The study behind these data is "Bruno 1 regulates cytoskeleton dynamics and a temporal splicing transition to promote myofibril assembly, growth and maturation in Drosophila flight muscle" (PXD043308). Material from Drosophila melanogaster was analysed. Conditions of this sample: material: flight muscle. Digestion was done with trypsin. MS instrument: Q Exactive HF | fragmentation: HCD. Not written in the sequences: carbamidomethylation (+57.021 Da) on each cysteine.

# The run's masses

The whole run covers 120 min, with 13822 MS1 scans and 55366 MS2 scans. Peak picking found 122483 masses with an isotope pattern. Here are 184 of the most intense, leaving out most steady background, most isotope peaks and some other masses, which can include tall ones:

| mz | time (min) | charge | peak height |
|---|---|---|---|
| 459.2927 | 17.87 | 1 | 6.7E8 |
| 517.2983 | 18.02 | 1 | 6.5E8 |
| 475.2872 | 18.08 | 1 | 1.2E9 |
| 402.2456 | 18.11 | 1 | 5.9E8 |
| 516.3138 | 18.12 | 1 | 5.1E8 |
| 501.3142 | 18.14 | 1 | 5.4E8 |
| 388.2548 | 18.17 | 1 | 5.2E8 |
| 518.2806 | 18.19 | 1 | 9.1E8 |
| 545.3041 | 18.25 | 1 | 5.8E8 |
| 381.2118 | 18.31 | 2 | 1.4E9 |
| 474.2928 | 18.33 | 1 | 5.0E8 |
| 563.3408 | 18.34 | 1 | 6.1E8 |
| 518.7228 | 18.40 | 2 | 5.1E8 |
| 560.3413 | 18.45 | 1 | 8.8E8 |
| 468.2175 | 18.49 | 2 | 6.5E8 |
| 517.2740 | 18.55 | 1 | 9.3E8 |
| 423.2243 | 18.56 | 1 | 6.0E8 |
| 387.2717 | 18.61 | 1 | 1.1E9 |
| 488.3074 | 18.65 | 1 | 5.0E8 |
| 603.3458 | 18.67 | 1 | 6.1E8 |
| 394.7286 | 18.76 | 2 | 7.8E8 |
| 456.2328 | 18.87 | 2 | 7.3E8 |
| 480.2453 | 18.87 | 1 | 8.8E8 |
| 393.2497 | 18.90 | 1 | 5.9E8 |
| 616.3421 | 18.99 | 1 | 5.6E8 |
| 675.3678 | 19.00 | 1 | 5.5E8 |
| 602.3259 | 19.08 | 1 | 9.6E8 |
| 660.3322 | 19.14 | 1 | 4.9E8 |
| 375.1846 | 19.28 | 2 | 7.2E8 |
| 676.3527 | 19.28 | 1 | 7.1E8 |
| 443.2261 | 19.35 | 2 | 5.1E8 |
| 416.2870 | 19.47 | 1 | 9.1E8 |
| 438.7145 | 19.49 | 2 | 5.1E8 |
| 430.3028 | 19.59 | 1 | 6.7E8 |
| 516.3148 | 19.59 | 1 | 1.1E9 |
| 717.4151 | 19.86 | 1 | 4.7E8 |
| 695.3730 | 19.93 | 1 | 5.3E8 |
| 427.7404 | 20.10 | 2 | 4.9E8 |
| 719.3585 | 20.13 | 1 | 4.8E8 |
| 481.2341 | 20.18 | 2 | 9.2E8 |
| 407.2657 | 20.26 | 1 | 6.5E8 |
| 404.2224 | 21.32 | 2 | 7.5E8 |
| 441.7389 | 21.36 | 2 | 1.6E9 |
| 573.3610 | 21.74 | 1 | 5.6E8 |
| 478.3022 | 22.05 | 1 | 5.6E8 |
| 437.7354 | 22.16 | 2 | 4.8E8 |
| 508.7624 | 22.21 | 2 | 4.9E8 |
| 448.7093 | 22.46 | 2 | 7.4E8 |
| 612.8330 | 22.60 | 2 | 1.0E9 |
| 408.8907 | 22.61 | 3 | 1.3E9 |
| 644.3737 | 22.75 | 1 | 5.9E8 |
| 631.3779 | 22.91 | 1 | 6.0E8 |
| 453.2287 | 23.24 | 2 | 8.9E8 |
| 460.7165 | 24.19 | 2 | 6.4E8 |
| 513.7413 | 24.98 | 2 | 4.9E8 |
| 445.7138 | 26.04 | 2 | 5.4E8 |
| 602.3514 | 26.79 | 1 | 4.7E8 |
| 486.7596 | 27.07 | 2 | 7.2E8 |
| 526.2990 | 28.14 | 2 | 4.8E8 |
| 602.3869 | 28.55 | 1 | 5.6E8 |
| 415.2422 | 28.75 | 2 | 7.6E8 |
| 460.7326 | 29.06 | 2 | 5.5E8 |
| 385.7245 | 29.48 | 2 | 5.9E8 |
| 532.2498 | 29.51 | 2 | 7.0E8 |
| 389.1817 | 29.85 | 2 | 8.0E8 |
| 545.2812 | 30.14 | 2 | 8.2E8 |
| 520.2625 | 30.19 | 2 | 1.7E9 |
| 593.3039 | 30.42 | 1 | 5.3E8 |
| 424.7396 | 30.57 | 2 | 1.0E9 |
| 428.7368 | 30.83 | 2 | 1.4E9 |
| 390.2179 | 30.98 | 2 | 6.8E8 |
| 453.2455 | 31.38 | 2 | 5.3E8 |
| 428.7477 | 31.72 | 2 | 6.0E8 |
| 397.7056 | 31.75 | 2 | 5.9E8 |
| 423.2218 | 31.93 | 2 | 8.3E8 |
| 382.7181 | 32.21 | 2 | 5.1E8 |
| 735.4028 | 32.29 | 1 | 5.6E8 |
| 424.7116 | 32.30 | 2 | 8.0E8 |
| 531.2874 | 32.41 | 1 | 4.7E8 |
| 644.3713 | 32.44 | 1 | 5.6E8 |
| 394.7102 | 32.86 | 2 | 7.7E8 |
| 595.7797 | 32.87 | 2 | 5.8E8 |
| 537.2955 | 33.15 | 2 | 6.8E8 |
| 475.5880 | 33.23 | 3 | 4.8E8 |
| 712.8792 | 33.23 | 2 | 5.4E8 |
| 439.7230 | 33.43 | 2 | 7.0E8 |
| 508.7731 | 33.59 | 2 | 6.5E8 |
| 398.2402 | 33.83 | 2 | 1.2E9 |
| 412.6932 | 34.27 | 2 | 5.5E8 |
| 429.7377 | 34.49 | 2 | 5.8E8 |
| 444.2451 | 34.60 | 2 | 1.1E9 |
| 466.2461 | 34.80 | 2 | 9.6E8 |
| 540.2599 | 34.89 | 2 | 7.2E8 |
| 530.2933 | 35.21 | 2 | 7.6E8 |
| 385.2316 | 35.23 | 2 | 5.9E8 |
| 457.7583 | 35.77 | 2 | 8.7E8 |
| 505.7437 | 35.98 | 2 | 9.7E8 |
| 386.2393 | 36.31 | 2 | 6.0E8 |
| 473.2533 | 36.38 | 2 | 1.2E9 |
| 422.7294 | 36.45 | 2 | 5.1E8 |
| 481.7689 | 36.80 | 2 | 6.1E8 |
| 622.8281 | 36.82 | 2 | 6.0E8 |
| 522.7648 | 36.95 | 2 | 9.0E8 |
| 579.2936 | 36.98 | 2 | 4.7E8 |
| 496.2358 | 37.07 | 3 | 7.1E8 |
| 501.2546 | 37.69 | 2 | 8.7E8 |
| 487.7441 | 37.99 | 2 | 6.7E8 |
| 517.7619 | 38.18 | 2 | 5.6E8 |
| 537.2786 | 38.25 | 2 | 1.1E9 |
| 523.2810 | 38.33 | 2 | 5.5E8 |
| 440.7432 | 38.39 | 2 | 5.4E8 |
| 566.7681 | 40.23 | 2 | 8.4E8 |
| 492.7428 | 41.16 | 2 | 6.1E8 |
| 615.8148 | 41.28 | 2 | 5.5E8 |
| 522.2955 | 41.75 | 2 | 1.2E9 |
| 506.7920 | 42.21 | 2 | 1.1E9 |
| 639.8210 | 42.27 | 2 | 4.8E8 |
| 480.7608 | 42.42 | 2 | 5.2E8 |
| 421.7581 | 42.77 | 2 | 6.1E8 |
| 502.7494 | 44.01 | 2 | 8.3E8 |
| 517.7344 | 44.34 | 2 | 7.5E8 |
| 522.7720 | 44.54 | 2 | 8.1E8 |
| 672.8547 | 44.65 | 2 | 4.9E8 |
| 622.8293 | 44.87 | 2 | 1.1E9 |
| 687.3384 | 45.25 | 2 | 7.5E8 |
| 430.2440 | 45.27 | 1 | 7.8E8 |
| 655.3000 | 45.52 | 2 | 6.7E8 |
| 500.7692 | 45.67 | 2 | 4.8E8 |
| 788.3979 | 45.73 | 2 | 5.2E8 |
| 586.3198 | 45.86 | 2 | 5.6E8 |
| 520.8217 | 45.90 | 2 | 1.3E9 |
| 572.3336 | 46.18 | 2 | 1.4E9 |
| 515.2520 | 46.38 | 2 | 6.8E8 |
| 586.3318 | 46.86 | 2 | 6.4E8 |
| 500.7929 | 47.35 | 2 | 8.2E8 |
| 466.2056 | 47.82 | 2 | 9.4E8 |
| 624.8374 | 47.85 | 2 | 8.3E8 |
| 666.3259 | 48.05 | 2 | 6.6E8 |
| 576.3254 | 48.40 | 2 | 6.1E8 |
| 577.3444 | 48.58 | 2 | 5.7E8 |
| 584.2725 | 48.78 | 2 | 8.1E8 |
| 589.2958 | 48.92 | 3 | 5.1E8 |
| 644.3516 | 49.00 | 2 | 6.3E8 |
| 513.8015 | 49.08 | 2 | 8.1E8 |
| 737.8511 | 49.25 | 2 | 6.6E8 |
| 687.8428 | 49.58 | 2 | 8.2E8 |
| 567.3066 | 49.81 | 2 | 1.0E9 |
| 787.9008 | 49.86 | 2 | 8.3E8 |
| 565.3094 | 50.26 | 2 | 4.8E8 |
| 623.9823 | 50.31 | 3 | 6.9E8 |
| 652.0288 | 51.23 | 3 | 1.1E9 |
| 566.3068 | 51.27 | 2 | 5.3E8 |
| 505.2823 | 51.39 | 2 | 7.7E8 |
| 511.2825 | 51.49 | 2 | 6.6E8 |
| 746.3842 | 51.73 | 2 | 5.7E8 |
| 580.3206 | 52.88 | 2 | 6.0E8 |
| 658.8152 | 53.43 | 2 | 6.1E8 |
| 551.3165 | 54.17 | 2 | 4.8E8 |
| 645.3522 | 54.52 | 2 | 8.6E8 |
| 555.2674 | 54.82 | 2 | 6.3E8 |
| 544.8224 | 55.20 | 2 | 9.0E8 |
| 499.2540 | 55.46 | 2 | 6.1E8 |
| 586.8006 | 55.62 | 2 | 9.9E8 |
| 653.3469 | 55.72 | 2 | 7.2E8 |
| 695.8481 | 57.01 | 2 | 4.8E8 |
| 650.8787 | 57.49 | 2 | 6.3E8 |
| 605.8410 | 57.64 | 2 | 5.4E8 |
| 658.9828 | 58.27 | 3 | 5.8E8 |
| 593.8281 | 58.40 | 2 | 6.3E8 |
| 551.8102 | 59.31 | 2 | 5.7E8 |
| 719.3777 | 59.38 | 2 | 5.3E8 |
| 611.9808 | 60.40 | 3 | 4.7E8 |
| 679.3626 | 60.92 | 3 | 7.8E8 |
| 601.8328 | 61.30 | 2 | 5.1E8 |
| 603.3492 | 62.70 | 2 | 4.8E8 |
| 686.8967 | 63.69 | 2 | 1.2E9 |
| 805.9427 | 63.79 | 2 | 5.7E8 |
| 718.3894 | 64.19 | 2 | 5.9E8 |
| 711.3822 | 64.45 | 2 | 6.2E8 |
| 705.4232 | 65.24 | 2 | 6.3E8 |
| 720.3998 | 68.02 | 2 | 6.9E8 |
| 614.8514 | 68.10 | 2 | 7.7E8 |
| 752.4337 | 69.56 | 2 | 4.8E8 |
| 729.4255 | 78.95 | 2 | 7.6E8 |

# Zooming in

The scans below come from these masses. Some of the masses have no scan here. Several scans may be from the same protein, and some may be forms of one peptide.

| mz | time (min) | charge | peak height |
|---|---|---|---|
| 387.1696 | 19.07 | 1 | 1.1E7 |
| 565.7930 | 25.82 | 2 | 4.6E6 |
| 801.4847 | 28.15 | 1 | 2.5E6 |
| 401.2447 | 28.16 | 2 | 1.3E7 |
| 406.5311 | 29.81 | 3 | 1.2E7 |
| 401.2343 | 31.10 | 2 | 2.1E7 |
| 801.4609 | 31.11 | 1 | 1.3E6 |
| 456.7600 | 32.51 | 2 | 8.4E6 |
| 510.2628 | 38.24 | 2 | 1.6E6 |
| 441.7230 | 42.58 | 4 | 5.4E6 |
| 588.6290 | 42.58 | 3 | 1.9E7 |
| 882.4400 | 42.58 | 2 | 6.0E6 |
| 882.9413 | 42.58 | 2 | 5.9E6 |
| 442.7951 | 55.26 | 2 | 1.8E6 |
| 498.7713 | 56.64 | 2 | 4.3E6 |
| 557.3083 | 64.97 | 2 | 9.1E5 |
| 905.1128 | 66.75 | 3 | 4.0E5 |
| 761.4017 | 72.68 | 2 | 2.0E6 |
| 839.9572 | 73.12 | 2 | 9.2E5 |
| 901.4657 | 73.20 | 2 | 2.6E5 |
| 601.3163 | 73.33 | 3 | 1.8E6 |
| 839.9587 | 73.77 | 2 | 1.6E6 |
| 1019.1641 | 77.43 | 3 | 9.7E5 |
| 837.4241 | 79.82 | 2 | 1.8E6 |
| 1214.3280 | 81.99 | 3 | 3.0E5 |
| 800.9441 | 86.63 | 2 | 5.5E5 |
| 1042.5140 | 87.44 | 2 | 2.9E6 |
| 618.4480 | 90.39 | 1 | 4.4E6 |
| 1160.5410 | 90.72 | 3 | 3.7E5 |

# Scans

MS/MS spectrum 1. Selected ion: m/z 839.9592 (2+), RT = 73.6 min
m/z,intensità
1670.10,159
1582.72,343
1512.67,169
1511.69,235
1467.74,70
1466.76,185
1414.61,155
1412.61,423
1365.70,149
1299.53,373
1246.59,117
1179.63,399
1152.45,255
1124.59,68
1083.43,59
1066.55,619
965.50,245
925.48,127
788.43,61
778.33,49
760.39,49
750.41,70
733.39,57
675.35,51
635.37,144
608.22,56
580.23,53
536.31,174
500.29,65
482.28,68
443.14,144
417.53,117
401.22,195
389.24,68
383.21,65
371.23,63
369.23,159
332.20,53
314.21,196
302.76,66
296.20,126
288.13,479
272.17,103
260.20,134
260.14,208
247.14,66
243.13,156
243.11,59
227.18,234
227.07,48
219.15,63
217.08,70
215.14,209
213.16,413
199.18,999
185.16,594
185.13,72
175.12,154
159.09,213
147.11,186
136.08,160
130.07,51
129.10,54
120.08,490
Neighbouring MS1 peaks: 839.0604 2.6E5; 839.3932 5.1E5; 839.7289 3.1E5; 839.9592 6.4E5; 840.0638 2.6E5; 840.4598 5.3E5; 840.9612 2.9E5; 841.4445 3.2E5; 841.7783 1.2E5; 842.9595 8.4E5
Marked peaks: y1 at 147.11 | y2 at 260.20 | y3 at 389.24 | y4 at 536.31 | y5 at 635.37 | y6 at 750.41 | y8 at 965.50 | y9 at 1066.55 | y10 at 1179.63 | y11 at 1365.70 | y12 at 1466.76 | b2 at 213.16 | b3 at 314.21 | b4 at 500.29 | y1-H2O at 129.10 | y3-H2O at 371.23 | y6-NH3 at 733.39 | b3-H2O at 296.20 | b4-H2O at 482.28 | a2 at 185.16 | int. IT at 215.14 | int. VF-CO at 219.15 | int. EI at 243.13 | int. VF at 247.14 | int. TW-CO at 260.14 | int. TW at 288.13 | int. ITW-H2O at 383.21 | int. ITW at 401.22 | immonium F at 120.08 | immonium W at 159.09
Assignment: VITWLTSQDVFEIK [very high]
Protein: Hulk, isoform K (hlk, Q0E9N2)

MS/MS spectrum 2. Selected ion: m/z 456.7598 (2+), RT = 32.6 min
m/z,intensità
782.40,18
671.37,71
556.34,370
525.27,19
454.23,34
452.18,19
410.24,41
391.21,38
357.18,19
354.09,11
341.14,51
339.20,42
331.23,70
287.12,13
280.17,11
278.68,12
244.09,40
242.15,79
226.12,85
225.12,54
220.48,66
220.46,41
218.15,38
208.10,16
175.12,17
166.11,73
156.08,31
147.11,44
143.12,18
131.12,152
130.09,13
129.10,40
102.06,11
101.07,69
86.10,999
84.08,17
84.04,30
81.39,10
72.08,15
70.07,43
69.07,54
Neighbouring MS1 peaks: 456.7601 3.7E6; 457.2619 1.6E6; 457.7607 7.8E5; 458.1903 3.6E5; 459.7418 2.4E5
Marked peaks: y1 at 147.11 | y2 at 218.15 | y3 at 331.23 | y5 at 556.34 | y5^2+ at 278.68 | y6 at 671.37 | b2 at 242.15 | b3 at 357.18 | b4 at 454.23 | y1-H2O at 129.10 | y1-NH3 at 130.09 | y7-NH3 at 782.40 | y7-H2O^2+ at 391.21 | b2-NH3 at 225.12 | int. PQ at 226.12 | int. QD at 244.09 | int. PQL at 339.20 | int. QDP at 341.14 | int. PQLA at 410.24 | immonium P at 70.07 | immonium Q-NH3 at 84.04 | immonium K-NH3 at 84.08 | immonium L/I at 86.10 | immonium Q at 101.07
Assignment: IQDPQLAK [very high]
Protein: Hulk, isoform K (hlk, Q0E9N2)

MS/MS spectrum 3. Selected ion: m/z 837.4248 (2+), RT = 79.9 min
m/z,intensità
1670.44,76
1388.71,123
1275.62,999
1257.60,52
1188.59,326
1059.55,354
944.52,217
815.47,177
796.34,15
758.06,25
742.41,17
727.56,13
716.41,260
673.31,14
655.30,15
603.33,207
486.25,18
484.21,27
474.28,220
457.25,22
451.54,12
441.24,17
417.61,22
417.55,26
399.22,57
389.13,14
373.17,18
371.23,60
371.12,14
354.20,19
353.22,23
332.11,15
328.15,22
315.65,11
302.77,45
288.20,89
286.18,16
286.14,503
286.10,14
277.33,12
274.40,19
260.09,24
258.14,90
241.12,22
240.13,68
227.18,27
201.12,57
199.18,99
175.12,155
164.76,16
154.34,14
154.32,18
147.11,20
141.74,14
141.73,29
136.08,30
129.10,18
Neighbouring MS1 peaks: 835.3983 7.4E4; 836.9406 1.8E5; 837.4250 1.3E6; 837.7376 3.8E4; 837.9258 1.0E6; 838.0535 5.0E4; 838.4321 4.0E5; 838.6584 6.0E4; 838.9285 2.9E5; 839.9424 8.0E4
Marked peaks: y1 at 175.12 | y2 at 288.20 | y3 at 474.28 | y4 at 603.33 | y5 at 716.41 | y6 at 815.47 | y7 at 944.52 | y8 at 1059.55 | y9 at 1188.59 | y10 at 1275.62 | y11 at 1388.71 | b3 at 286.14 | b4 at 399.22 | b5 at 486.25 | y3-NH3 at 457.25 | y10-H2O at 1257.60 | a3 at 258.14 | a4 at 371.23 | int. LL-CO at 199.18 | int. LS at 201.12 | int. LL at 227.18 | int. SED at 332.11
Assignment: GDLLSEDEVLEWLR [very high]
Protein: Hulk, isoform K (hlk, Q0E9N2)

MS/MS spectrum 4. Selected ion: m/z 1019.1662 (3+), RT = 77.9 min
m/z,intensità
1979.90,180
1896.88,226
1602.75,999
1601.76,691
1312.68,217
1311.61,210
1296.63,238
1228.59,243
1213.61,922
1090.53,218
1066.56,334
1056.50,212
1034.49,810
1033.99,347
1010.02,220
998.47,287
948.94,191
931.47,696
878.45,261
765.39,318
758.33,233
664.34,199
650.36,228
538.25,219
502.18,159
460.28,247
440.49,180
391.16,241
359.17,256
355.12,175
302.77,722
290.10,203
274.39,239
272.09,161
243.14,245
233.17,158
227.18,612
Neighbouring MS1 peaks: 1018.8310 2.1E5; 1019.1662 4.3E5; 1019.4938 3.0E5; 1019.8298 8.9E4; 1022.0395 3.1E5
Marked peaks: y4 at 460.28 | y9 at 931.47 | y14 at 1602.75 | y16 at 1896.88 | y16^2+ at 948.94 | y18^2+ at 1033.99 | y19^2+ at 1090.53 | y21^2+ at 1228.59 | b2 at 227.18 | b16^2+ at 998.47 | int. NEF at 391.16 | y18^2+ isotope at 1034.49
Assignment: LLEENEFLAVFFYEHNQPDSTAALEK at M+1 [high]
Protein: Hulk, isoform K (hlk, Q0E9N2)

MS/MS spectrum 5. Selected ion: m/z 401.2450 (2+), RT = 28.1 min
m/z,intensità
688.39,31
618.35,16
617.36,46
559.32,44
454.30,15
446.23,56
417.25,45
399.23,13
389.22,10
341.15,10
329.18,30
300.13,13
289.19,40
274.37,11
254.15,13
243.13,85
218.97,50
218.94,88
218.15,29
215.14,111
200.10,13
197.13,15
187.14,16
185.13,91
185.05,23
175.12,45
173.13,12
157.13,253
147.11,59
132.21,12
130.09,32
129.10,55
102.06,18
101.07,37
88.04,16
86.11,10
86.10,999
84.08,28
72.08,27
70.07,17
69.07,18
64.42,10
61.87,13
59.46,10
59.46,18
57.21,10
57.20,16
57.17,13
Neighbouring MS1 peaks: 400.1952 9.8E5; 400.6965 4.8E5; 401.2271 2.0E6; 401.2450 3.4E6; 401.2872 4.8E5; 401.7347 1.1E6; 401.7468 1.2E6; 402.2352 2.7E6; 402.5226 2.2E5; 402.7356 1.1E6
Marked peaks: y1 at 147.11 | y2 at 218.15 | y3 at 289.19 | y4 at 417.25 | y6 at 617.36 | y7 at 688.39 | b2 at 185.13 | y1-H2O at 129.10 | y1-NH3 at 130.09 | y4-H2O at 399.23 | b3-H2O at 254.15 | a2 at 157.13 | int. QA at 200.10 | int. SIQ at 329.18 | immonium K-NH3 at 84.08 | immonium L/I at 86.10 | immonium Q at 101.07
Assignment: IASIQAAK [very high]
Protein: Hulk, isoform K (hlk, Q0E9N2)

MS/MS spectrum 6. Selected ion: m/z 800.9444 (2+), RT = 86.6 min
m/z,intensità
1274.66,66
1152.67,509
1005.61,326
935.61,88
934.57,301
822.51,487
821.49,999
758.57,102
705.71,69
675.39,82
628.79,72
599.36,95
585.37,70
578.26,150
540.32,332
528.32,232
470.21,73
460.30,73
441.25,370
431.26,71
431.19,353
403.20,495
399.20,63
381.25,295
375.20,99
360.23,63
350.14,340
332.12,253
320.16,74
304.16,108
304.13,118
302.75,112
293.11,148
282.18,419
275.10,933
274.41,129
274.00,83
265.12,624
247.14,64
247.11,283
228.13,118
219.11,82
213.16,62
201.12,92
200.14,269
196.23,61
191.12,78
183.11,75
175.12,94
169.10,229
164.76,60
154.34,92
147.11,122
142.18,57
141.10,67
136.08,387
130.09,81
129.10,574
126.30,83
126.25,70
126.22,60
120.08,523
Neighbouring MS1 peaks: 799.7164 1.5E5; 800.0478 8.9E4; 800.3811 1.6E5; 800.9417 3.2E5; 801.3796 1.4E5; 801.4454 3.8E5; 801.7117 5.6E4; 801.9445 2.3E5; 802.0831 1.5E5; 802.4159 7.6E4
Marked peaks: y1 at 147.11 | y3 at 441.25 | y4 at 540.32 | y7 at 821.49 | y8 at 934.57 | y9 at 1005.61 | y10 at 1152.67 | b2 at 293.11 | b3 at 350.14 | y1-H2O at 129.10 | y1-NH3 at 130.09 | b2-H2O at 275.10 | b3-H2O at 332.12 | b4-H2O at 431.19 | b5-H2O at 578.26 | a2 at 265.12 | int. PA-CO at 141.10 | int. PA at 169.10 | int. FA-CO at 191.12 | int. FA at 219.11 | int. VF at 247.14 | int. ALP at 282.18 | int. GVF at 304.16 | int. YGV at 320.16 | int. GVFA at 375.20 | int. PAIV at 381.25 | int. PAIVF at 528.32 | int. PAIVFF at 675.39 | immonium F at 120.08 | immonium Y at 136.08
Assignment: EYGVFALPAIVFFK [very high]
Protein: Hulk, isoform K (hlk, Q0E9N2)

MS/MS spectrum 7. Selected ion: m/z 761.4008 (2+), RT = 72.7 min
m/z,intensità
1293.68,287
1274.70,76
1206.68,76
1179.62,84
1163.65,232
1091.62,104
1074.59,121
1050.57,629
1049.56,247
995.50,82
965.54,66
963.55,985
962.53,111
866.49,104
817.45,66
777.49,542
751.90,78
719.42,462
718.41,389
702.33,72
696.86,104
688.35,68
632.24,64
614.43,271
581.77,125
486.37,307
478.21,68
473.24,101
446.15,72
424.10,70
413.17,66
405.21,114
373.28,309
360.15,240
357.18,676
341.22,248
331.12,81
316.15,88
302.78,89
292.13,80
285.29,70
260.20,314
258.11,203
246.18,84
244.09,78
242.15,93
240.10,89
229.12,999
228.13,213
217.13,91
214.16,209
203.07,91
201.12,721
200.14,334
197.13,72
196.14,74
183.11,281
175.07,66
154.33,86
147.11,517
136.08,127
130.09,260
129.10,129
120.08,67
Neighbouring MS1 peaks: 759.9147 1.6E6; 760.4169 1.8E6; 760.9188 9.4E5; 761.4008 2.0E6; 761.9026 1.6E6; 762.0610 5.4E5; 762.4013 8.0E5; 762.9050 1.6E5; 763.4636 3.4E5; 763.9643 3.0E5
Marked peaks: y1 at 147.11 | y2 at 260.20 | y3 at 373.28 | y4 at 486.37 | y5 at 614.43 | y6 at 777.49 | y8 at 1091.62 | y10 at 1293.68 | b2 at 229.12 | b3 at 316.15 | y1-H2O at 129.10 | y1-NH3 at 130.09 | y8-NH3 at 1074.59 | b4-H2O at 413.17 | a2 at 201.12 | int. DS-CO at 175.07 | int. DS at 203.07 | int. QL-CO at 214.16 | int. QL at 242.15 | int. DQ at 244.09 | int. YQ at 292.13 | int. SDQ at 331.12 | int. YQL at 405.21 | int. DSDQ at 446.15 | int. QWY at 478.21 | immonium Y at 136.08
Assignment: IDSDQWYQLLLK [very high]
Protein: LD41874p (Dmel\CG10237, Q9VIW5)
Further peaks fit a co-eluting peptide: VEQISPFPFDLVK/2 at m/z 759.91, with y2 at 246.18 | b3 at 357.18 | y6 at 718.41 | y8 at 962.53 | y9 at 1049.56

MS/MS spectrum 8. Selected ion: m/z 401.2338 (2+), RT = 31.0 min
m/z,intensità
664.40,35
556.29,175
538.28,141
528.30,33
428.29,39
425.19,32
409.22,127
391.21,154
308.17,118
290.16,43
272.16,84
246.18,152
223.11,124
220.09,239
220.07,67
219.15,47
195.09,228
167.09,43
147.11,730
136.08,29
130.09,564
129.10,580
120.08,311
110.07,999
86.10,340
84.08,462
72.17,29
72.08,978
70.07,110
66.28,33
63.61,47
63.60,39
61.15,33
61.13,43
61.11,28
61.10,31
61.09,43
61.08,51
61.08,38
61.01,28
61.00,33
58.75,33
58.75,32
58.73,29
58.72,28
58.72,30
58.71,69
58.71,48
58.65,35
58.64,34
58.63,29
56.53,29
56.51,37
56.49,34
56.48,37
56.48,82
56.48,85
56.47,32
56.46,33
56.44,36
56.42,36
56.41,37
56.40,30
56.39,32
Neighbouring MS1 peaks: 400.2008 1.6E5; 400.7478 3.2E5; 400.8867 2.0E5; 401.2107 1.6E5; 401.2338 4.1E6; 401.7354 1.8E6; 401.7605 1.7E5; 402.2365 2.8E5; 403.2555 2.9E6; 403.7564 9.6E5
Marked peaks: y1 at 147.11 | y2 at 246.18 | b2 at 195.09 | b3 at 308.17 | b4 at 409.22 | b5 at 556.29 | y1-H2O at 129.10 | y1-NH3 at 130.09 | b3-H2O at 290.16 | b4-H2O at 391.21 | b5-H2O at 538.28 | a2 at 167.09 | a5 at 528.30 | int. GIT at 272.16 | immonium V at 72.08 | immonium K-NH3 at 84.08 | immonium L/I at 86.10 | immonium H at 110.07 | immonium F at 120.08
Assignment: HGITFVK [very high]
Protein: Hulk, isoform K (hlk, Q0E9N2)

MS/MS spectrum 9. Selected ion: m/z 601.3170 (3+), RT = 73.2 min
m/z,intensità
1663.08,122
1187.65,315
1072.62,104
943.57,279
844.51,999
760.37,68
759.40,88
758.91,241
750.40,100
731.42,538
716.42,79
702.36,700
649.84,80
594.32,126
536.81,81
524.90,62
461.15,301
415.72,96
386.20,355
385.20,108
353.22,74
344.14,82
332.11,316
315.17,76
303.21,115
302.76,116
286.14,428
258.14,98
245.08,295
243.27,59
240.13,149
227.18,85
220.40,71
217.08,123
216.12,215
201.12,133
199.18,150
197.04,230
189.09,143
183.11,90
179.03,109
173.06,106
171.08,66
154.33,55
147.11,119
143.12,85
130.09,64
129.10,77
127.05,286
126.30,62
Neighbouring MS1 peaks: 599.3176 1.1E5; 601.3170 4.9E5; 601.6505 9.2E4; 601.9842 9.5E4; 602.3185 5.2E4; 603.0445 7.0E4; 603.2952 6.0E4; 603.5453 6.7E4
Relative to scan 3, this peptide measures about 128.09 Da heavier. Recurring here: scan 3's b3. Moved by the same mass: scan 3's y1 to 303.21 (y2 here), y4 to 731.42 (y5 here), y5 to 844.51 (y6 here), y6 to 943.57 (y7 here), y7 to 1072.62 (y8 here).
Marked peaks: y1 at 147.11 | y2 at 303.21 | y5 at 731.42 | y6 at 844.51 | y7 at 943.57 | y8 at 1072.62 | y8^2+ at 536.81 | y9 at 1187.65 | y9^2+ at 594.32 | y11^2+ at 702.36 | y12^2+ at 758.91 | b2 at 173.06 | b3 at 286.14 | y1-H2O at 129.10 | y1-NH3 at 130.09 | y10-H2O^2+ at 649.84 | y12-NH3^2+ at 750.40 | a3 at 258.14 | int. LS-H2O at 183.11 | int. SE-CO at 189.09 | int. LL-CO at 199.18 | int. LS at 201.12 | int. SE at 217.08 | int. LL at 227.18 | int. ED at 245.08 | int. SED at 332.11 | int. DEV at 344.14 | int. SEDE at 461.15
Assignment: GDLLSEDEVLEWLRK [very high]
Protein: Hulk, isoform K (hlk, Q0E9N2)

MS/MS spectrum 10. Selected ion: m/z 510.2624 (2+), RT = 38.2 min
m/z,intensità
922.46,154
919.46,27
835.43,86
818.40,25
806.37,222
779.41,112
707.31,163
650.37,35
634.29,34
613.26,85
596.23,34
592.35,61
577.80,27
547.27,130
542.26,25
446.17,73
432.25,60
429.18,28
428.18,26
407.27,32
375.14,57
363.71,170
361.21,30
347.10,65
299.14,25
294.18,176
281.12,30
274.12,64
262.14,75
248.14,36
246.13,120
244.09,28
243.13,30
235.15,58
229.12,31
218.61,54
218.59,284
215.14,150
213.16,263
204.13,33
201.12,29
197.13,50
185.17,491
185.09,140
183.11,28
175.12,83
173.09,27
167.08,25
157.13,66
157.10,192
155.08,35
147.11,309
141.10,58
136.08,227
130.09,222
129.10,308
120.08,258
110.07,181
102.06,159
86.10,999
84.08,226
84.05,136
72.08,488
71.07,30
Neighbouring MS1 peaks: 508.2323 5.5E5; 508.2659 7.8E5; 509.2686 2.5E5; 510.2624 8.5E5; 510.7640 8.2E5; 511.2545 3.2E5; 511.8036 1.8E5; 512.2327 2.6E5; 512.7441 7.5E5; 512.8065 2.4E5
Marked peaks: y1 at 147.11 | y2 at 294.18 | y3 at 407.27 | y5 at 592.35 | y7 at 835.43 | y8 at 922.46 | b2 at 185.09 | b3 at 299.14 | b4 at 428.18 | b6 at 613.26 | y1-H2O at 129.10 | y1-NH3 at 130.09 | y7-NH3 at 818.40 | b2-H2O at 167.08 | b3-H2O at 281.12 | b6-NH3 at 596.23 | a2 at 157.10 | immonium E-H2O at 84.05 | immonium K-NH3 at 84.08 | immonium L/I at 86.10 | immonium E at 102.06 | immonium F at 120.08
Assignment: PSNEANIFK [very high]
Protein: LD41874p (Dmel\CG10237, Q9VIW5)

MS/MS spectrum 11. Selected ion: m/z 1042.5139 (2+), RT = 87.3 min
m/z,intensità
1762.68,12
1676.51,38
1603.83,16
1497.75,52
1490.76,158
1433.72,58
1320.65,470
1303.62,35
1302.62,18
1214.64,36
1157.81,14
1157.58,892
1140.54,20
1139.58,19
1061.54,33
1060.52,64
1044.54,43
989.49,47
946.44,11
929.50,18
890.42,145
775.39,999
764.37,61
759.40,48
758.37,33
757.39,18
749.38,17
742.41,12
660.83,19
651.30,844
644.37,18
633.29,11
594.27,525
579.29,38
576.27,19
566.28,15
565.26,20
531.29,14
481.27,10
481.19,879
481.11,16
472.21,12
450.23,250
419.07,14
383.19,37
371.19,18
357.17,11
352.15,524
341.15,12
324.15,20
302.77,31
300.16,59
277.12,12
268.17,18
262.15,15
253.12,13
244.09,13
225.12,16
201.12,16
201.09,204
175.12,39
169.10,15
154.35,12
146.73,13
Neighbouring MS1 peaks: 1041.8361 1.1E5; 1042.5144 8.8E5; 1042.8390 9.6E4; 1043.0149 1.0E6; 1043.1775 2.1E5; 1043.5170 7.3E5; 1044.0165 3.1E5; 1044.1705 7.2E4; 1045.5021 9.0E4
Marked peaks: no ion series assigned
Assignment: no reliable match

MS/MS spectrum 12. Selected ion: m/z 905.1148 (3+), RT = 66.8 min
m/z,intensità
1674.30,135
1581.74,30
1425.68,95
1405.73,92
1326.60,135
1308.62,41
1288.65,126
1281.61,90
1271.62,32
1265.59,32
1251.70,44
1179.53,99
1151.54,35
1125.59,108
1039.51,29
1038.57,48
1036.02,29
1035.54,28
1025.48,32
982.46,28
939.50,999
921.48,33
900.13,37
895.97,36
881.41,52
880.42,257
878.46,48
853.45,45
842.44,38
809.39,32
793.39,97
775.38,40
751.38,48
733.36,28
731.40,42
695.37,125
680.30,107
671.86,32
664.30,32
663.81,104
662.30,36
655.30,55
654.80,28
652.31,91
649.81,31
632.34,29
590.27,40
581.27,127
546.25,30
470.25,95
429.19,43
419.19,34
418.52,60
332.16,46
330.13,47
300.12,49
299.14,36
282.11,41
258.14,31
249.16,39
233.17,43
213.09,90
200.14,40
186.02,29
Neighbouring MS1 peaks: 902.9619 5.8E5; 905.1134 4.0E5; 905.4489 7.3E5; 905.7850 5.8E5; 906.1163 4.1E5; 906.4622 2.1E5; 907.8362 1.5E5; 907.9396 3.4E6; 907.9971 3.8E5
Marked peaks: y7 at 695.37 | y8 at 842.44 | y9 at 939.50 | y9^2+ at 470.25 | y10 at 1038.57 | y11 at 1125.59 | y12 at 1288.65 | b6 at 652.31 | b7 at 751.38 | b8 at 880.42 | b11 at 1179.53 | b11^2+ at 590.27 | b12 at 1326.60 | b12^2+ at 663.81 | b13 at 1425.68 | y9-H2O at 921.48 | y12-NH3 at 1271.62 | b7-H2O at 733.36 | b11-H2O^2+ at 581.27 | b12-H2O^2+ at 654.80 | b12-NH3^2+ at 655.30 | a11 at 1151.54 | int. PD at 213.09 | int. PDS-H2O at 282.11 | int. PDS at 300.12
Assignment: AIDQHSVEPDSFVYSVPFGSGYAIK [high]
Protein: Stolid, isoform H (stol, X2J9Z3)

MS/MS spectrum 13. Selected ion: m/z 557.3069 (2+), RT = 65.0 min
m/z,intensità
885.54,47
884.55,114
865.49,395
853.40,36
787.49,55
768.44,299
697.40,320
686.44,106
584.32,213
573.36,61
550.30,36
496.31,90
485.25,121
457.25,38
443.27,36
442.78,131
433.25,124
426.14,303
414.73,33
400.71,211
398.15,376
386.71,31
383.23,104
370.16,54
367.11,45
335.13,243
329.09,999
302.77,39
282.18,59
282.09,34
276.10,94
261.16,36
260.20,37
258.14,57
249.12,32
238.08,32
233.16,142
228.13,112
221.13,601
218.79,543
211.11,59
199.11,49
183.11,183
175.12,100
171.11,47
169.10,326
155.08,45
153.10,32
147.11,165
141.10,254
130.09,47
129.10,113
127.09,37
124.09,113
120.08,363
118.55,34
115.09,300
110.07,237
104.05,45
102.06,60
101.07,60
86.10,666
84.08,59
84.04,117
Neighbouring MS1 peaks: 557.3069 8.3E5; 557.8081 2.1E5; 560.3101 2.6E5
Marked peaks: y1 at 175.12 | y3 at 485.25 | y4 at 584.32 | y5 at 697.40 | y6 at 768.44 | y7 at 865.49 | y7^2+ at 433.25 | b2 at 249.12 | a2 at 221.13 | int. PAL at 282.18 | immonium L/I at 86.10 | immonium F at 120.08
Assignment: TFPALVYFR [very high]
Protein: Hulk, isoform K (hlk, Q0E9N2)

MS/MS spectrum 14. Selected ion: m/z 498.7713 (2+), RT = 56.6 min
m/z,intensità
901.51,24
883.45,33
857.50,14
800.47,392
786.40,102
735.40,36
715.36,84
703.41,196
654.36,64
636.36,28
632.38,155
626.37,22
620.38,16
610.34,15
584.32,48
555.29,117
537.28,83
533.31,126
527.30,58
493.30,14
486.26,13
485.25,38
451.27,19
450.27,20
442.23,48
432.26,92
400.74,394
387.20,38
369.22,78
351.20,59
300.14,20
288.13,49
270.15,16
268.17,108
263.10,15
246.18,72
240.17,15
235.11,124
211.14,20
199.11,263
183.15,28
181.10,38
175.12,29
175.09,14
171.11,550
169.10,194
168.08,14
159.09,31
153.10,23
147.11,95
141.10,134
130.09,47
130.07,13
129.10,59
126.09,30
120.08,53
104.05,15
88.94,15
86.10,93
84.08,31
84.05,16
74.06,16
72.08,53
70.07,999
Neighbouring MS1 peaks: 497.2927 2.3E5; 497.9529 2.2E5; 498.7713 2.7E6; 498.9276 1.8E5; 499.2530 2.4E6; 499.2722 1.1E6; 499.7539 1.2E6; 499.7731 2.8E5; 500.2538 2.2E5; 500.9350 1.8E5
Marked peaks: y1 at 175.12 | y3 at 485.25 | y4 at 584.32 | y5 at 715.36 | y6 at 786.40 | y7 at 883.45 | y7^2+ at 442.23 | b2 at 211.14 | a2 at 183.15 | int. PAM at 300.14 | immonium P at 70.07 | immonium V at 72.08 | immonium L/I at 86.10 | immonium M at 104.05 | immonium F at 120.08
Assignment: LPAMVYFR [very high]
Protein: Hulk, isoform K (hlk, Q0E9N2)

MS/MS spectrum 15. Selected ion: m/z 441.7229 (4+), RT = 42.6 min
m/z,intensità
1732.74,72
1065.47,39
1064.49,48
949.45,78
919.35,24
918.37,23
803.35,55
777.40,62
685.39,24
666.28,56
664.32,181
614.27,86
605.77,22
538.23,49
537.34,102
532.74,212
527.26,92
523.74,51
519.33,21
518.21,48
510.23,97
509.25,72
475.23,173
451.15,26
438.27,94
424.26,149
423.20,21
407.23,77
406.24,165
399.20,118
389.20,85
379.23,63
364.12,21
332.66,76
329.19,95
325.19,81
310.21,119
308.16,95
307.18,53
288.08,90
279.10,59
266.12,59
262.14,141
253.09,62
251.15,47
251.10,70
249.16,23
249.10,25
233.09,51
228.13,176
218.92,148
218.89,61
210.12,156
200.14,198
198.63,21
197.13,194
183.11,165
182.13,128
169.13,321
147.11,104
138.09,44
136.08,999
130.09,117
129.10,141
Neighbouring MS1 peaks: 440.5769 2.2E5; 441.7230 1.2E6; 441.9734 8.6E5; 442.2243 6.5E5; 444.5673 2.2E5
Marked peaks: y1 at 147.11 | y2 at 262.14 | y3 at 399.20 | y4 at 527.26 | y5 at 664.32 | y5^2+ at 332.66 | y6 at 777.40 | y6^2+ at 389.20 | y8 at 949.45 | y8^2+ at 475.23 | y9^2+ at 532.74 | y10^2+ at 614.27 | b2 at 228.13 | b3 at 325.19 | b4 at 424.26 | b5 at 537.34 | y1-H2O at 129.10 | y1-NH3 at 130.09 | y4-H2O at 509.25 | y4-NH3 at 510.23 | y9-H2O^2+ at 523.74 | y10-NH3^2+ at 605.77 | b2-H2O at 210.12 | b3-H2O at 307.18 | b3-NH3 at 308.16 | b4-H2O at 406.24 | b4-NH3 at 407.23 | b5-H2O at 519.33 | a2 at 200.14 | int. VP-CO at 169.13 | int. VP at 197.13 | int. YD-CO at 251.10 | int. LH at 251.15 | int. HD at 253.09 | int. HQ at 266.12 | int. YD at 279.10 | int. DGD at 288.08 | int. PVL at 310.21 | int. GDLH at 423.20 | int. YDGD at 451.15 | int. HQHD at 518.21 | immonium Y at 136.08
Assignment: QVPVLYDGDLHQHDK [very high]
Protein: Hulk, isoform K (hlk, Q0E9N2)

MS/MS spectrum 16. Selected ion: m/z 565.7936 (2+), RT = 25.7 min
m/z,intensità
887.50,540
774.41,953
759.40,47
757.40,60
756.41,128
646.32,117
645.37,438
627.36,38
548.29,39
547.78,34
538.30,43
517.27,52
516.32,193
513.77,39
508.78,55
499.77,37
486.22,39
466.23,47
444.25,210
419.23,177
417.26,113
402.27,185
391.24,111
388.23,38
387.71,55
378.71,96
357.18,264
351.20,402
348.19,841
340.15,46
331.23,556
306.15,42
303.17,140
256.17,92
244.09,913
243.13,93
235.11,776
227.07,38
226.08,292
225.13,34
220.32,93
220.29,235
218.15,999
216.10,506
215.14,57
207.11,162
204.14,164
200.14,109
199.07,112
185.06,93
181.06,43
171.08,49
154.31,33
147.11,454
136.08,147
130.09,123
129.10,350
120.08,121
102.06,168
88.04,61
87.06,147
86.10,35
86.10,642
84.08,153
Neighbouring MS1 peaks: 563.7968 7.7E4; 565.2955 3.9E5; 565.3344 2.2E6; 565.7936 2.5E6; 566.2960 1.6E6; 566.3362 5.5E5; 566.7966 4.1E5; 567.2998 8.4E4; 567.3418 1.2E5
Marked peaks: y1 at 147.11 | y3 at 417.26 | y4 at 516.32 | y5 at 645.37 | y6 at 774.41 | y6^2+ at 387.71 | y7 at 887.50 | y7^2+ at 444.25 | y8^2+ at 508.78 | b2 at 244.09 | b3 at 357.18 | b4 at 486.22 | y1-H2O at 129.10 | y1-NH3 at 130.09 | y5-H2O at 627.36 | y6-H2O at 756.41 | y6-H2O^2+ at 378.71 | y8-H2O^2+ at 499.77 | b2-H2O at 226.08 | b2-NH3 at 227.07 | b3-NH3 at 340.15 | a1 at 87.06 | a2 at 216.10 | int. EI-CO at 215.14 | int. EI-H2O at 225.13 | int. EI at 243.13 | immonium K-NH3 at 84.08 | immonium L/I at 86.10 | immonium E at 102.06
Assignment: NEIEEVNRK [very high]
Protein: Hulk, isoform K (hlk, Q0E9N2)

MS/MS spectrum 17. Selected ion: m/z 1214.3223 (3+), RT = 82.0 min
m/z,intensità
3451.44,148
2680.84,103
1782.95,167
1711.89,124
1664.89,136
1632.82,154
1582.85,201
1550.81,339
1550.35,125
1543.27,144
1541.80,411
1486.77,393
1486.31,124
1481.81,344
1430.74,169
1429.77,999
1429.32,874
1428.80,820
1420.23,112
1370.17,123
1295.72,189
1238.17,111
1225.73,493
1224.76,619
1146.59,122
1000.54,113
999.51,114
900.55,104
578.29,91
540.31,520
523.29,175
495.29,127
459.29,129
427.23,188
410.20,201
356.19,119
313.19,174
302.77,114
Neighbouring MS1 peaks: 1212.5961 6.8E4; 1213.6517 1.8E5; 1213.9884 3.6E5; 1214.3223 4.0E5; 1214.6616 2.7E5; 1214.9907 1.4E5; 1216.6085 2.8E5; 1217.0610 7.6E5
Marked peaks: y4 at 459.29 | y9 at 900.55 | y12 at 1225.73 | y17 at 1711.89 | y18 at 1782.95 | y24^2+ at 1238.17 | y29^2+ at 1486.77 | y30^2+ at 1550.81 | b3 at 313.19 | b4 at 427.23 | b5 at 540.31 | y30-H2O^2+ at 1541.80 | b4-NH3 at 410.20 | b5-NH3 at 523.29 | int. LQN at 356.19
Assignment: ALQNLQDPATIEALLEHAQTGEAPN(deam)LSVAALQALK at M+1 [high]
Protein: Microsomal triacylglycerol transfer protein (Mtp, Q9VIH3)

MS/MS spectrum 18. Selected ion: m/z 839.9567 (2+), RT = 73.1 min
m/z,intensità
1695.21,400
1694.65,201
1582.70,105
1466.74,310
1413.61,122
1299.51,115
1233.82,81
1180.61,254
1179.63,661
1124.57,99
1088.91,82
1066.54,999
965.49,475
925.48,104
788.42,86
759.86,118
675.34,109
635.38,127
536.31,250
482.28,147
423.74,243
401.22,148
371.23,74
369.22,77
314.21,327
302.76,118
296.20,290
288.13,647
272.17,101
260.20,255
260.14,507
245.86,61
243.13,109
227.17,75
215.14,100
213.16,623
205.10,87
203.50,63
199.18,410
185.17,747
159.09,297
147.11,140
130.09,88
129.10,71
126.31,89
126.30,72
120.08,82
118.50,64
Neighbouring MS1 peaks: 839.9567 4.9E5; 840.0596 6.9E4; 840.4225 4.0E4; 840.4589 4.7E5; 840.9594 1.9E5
Same precursor as scan 1 and at about the same time. The peaks in common include scan 1's y1, y2, y4, y5, y8, y9, y10 and y12.
Marked peaks: y1 at 147.11 | y2 at 260.20 | y4 at 536.31 | y5 at 635.38 | y8 at 965.49 | y9 at 1066.54 | y10 at 1179.63 | y12 at 1466.74 | b2 at 213.16 | b3 at 314.21 | y1-H2O at 129.10 | y1-NH3 at 130.09 | y3-H2O at 371.23 | b3-H2O at 296.20 | b4-H2O at 482.28 | a2 at 185.17 | int. IT at 215.14 | int. EI at 243.13 | int. TW-CO at 260.14 | int. TW at 288.13 | int. ITW at 401.22 | immonium F at 120.08 | immonium W at 159.09
Assignment: VITWLTSQDVFEIK [very high]
Protein: Hulk, isoform K (hlk, Q0E9N2)

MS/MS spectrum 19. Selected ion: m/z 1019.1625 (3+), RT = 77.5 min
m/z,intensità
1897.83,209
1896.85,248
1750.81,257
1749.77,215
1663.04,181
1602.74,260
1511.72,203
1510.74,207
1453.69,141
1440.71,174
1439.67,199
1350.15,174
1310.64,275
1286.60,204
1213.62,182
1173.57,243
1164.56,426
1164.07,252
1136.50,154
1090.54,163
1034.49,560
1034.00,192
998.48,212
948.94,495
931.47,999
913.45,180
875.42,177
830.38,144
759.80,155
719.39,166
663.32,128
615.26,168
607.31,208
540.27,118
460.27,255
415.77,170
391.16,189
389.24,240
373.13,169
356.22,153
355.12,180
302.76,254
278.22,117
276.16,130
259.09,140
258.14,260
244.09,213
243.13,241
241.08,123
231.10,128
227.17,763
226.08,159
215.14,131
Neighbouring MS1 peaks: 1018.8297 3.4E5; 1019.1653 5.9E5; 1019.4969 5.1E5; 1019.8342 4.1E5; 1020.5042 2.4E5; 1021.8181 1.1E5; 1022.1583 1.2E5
Marked peaks: y2 at 276.16 | y3 at 389.24 | y4 at 460.27 | y7 at 719.39 | y9 at 931.47 | y11 at 1173.57 | y12 at 1310.64 | y13 at 1439.67 | y14 at 1602.74 | y16 at 1896.85 | y16^2+ at 948.94 | y18^2+ at 1034.00 | y19^2+ at 1090.54 | y20^2+ at 1164.07 | y23^2+ at 1350.15 | b2 at 227.17 | b3 at 356.22 | b7 at 875.42 | b16^2+ at 998.48 | y2-H2O at 258.14 | y9-H2O at 913.45 | int. LE-CO at 215.14 | int. EN-H2O at 226.08 | int. EE-CO at 231.10 | int. EE-H2O at 241.08 | int. LE at 243.13 | int. EN at 244.09 | int. EE at 259.09 | int. EEN at 373.13 | int. NEF at 391.16 | y18^2+ isotope at 1034.49
Assignment: LLEENEFLAVFFYEHNQPDSTAALEK at M+1 [high]
Protein: Hulk, isoform K (hlk, Q0E9N2)

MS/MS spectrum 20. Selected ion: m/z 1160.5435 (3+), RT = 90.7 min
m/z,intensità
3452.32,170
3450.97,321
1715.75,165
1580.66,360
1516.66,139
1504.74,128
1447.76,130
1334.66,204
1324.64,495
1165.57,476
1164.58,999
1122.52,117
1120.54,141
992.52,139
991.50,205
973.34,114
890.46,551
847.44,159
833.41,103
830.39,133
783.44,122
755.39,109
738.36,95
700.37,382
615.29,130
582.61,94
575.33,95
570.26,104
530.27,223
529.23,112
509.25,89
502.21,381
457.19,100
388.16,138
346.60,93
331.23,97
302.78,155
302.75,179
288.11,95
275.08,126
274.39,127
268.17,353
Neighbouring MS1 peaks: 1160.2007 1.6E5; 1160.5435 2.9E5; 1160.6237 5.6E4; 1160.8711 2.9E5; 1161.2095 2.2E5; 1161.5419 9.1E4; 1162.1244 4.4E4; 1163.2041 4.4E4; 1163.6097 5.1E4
Marked peaks: y4 at 530.27 | y6 at 700.37 | y7 at 847.44 | y13 at 1580.66 | b3 at 388.16 | b4 at 502.21 | b5 at 615.29 | y13-CH4SO at 1516.66
Assignment: INCNICDQILEGLELIDDECDVFGIHM(ox)VK at M+1 [high]
Protein: Hulk, isoform K (hlk, Q0E9N2)

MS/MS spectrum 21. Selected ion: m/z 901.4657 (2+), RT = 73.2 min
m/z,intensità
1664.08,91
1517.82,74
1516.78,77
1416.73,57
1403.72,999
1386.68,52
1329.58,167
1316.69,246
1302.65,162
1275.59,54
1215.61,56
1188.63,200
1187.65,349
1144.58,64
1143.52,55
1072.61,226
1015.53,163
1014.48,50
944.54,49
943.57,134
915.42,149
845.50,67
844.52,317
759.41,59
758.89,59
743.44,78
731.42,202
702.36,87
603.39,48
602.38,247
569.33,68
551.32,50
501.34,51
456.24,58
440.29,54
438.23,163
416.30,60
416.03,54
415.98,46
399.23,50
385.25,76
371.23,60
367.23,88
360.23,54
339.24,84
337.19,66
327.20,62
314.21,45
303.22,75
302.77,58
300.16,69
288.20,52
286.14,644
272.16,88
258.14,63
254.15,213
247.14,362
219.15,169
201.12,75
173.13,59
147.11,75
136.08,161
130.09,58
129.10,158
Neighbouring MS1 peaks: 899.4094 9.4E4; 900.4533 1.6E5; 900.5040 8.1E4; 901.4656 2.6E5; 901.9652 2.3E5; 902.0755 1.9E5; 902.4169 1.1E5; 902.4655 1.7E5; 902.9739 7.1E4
Same neutral mass as scan 9, at another charge and at about the same time. Shared peaks include scan 9's y1, y2, y5, y6, y7, y8, y9 and y11^2+.
Marked peaks: y1 at 147.11 | y2 at 303.22 | y3 at 416.30 | y4 at 602.38 | y5 at 731.42 | y6 at 844.52 | y7 at 943.57 | y8 at 1072.61 | y9 at 1187.65 | y10 at 1316.69 | y11 at 1403.72 | y11^2+ at 702.36 | y12 at 1516.78 | b3 at 286.14 | b4 at 399.23 | y1-H2O at 129.10 | y1-NH3 at 130.09 | y11-NH3 at 1386.68 | a3 at 258.14 | a4 at 371.23 | int. LS-CO at 173.13 | int. LS at 201.12 | int. LLS at 314.21
Assignment: GDLLSEDEVLEWLRK [high]
Protein: Hulk, isoform K (hlk, Q0E9N2)

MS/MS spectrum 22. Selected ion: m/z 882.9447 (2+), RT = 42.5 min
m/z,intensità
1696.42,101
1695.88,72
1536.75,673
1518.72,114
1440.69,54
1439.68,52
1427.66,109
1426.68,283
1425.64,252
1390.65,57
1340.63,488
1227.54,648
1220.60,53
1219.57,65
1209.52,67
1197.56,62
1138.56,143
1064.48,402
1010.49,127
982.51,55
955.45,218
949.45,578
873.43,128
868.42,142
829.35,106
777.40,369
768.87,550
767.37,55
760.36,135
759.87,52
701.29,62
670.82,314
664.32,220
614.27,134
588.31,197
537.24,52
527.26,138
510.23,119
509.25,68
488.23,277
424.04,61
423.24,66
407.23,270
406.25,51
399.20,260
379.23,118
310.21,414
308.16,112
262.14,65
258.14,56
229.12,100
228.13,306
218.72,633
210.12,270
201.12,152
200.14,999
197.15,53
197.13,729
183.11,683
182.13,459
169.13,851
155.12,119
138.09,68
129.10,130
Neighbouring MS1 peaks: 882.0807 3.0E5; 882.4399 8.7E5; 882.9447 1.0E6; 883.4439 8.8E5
Marked peaks: y2 at 262.14 | y3 at 399.20 | y4 at 527.26 | y5 at 664.32 | y6 at 777.40 | y8 at 949.45 | y9 at 1064.48 | y10 at 1227.54 | y10^2+ at 614.27 | y11 at 1340.63 | y11^2+ at 670.82 | y12 at 1439.68 | y13 at 1536.75 | y13^2+ at 768.87 | b2 at 228.13 | y1-H2O at 129.10 | y4-H2O at 509.25 | y4-NH3 at 510.23 | y10-H2O at 1209.52 | y13-H2O at 1518.72 | y13-H2O^2+ at 759.87 | y13-NH3^2+ at 760.36 | b2-H2O at 210.12 | b3-NH3 at 308.16 | b4-H2O at 406.25 | b4-NH3 at 407.23 | b11-NH3 at 1220.60 | a2 at 200.14 | precursor-H2O^2+ at 873.43 | int. VP-CO at 169.13 | int. VP at 197.13 | int. DL-CO at 201.12 | int. DL at 229.12 | int. PVL at 310.21 | int. PVLYD at 588.31 | y12 isotope at 1440.69
Assignment: QVPVLYDGDLHQHDK at M+1 [very high]
Protein: Hulk, isoform K (hlk, Q0E9N2)

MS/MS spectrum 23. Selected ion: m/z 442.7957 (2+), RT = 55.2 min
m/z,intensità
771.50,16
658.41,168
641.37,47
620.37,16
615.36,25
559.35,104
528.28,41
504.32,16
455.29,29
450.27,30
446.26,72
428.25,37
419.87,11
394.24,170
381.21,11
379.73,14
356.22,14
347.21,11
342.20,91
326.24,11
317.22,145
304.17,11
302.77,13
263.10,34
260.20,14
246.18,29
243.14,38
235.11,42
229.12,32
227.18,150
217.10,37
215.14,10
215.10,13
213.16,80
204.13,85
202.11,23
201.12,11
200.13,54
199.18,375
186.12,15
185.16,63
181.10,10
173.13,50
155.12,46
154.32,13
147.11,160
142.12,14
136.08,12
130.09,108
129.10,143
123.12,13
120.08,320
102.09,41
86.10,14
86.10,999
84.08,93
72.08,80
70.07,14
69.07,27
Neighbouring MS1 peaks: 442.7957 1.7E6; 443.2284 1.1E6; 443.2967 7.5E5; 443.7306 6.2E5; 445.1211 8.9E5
Marked peaks: y1 at 147.11 | y2 at 204.13 | y3 at 317.22 | y4 at 446.26 | y5 at 559.35 | y6 at 658.41 | y7 at 771.50 | b2 at 227.18 | b3 at 326.24 | y1-H2O at 129.10 | y1-NH3 at 130.09 | y2-H2O at 186.12 | y4-H2O at 428.25 | a2 at 199.18 | int. LV-CO at 185.16 | int. LV at 213.16 | int. LE-CO at 215.14 | int. LE at 243.14 | int. VLE at 342.20 | int. LEL at 356.22 | int. LVLE at 455.29 | immonium V at 72.08 | immonium K-NH3 at 84.08 | immonium L/I at 86.10
Assignment: ILVLELGK [very high]
Protein: LD41874p (Dmel\CG10237, Q9VIW5)

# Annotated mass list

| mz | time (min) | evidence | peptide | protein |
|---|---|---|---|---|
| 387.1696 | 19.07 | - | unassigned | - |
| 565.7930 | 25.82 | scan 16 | NEIEEVNRK | hlk |
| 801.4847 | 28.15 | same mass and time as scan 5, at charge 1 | IASIQAAK | hlk |
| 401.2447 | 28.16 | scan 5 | IASIQAAK | hlk |
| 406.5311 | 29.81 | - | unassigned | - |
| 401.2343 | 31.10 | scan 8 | HGITFVK | hlk |
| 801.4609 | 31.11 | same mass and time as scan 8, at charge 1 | HGITFVK | hlk |
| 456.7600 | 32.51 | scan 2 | IQDPQLAK | hlk |
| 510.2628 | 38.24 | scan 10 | PSNEANIFK | LD41874p (Q9VIW5) |
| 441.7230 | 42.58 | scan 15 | QVPVLYDGDLHQHDK | hlk |
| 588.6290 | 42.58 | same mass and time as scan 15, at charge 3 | QVPVLYDGDLHQHDK | hlk |
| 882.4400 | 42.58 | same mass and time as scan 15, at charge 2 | QVPVLYDGDLHQHDK | hlk |
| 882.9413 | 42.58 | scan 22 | QVPVLYDGDLHQHDK at M+1 | hlk |
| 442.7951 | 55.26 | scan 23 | ILVLELGK | LD41874p (Q9VIW5) |
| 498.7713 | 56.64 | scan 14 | LPAMVYFR | hlk |
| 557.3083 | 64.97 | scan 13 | TFPALVYFR | hlk |
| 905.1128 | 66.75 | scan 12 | AIDQHSVEPDSFVYSVPFGSGYAIK | stol |
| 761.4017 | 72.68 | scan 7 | IDSDQWYQLLLK | LD41874p (Q9VIW5) |
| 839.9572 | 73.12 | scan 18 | VITWLTSQDVFEIK | hlk |
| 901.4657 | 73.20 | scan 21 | GDLLSEDEVLEWLRK | hlk |
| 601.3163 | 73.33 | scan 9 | GDLLSEDEVLEWLRK | hlk |
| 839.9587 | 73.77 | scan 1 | VITWLTSQDVFEIK | hlk |
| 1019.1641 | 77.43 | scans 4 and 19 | LLEENEFLAVFFYEHNQPDSTAALEK at M+1 | hlk |
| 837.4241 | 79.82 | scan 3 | GDLLSEDEVLEWLR | hlk |
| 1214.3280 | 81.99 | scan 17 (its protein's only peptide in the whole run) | ALQNLQDPATIEALLEHAQTGEAPN(deam)LSVAALQALK at M+1 | Mtp (rests on one peptide) |
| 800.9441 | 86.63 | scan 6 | EYGVFALPAIVFFK | hlk |
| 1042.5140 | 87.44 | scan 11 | unassigned | - |
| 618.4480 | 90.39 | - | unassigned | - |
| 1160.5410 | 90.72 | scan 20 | INCNICDQILEGLELIDDECDVFGIHM(ox)VK at M+1 | hlk |

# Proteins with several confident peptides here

- Scans 1, 2, 3, 4, 5, 6, 8, 9, 13, 14, 15, 16, 18, 19, 20, 21 and 22: 13 peptides of Hulk, isoform K (hlk, Q0E9N2). These scans cover residues 1178-1191, 1272-1278, 1410-1446, 1452-1460, 1547-1554, 1570-1607, 1612-1637, 1669-1676 and 1685-1699 of its 1746 residues.
- Scans 7, 10 and 23: 3 peptides of LD41874p (Dmel\CG10237, Q9VIW5). These scans cover residues 131-139, 156-163 and 297-308 of its 324 residues.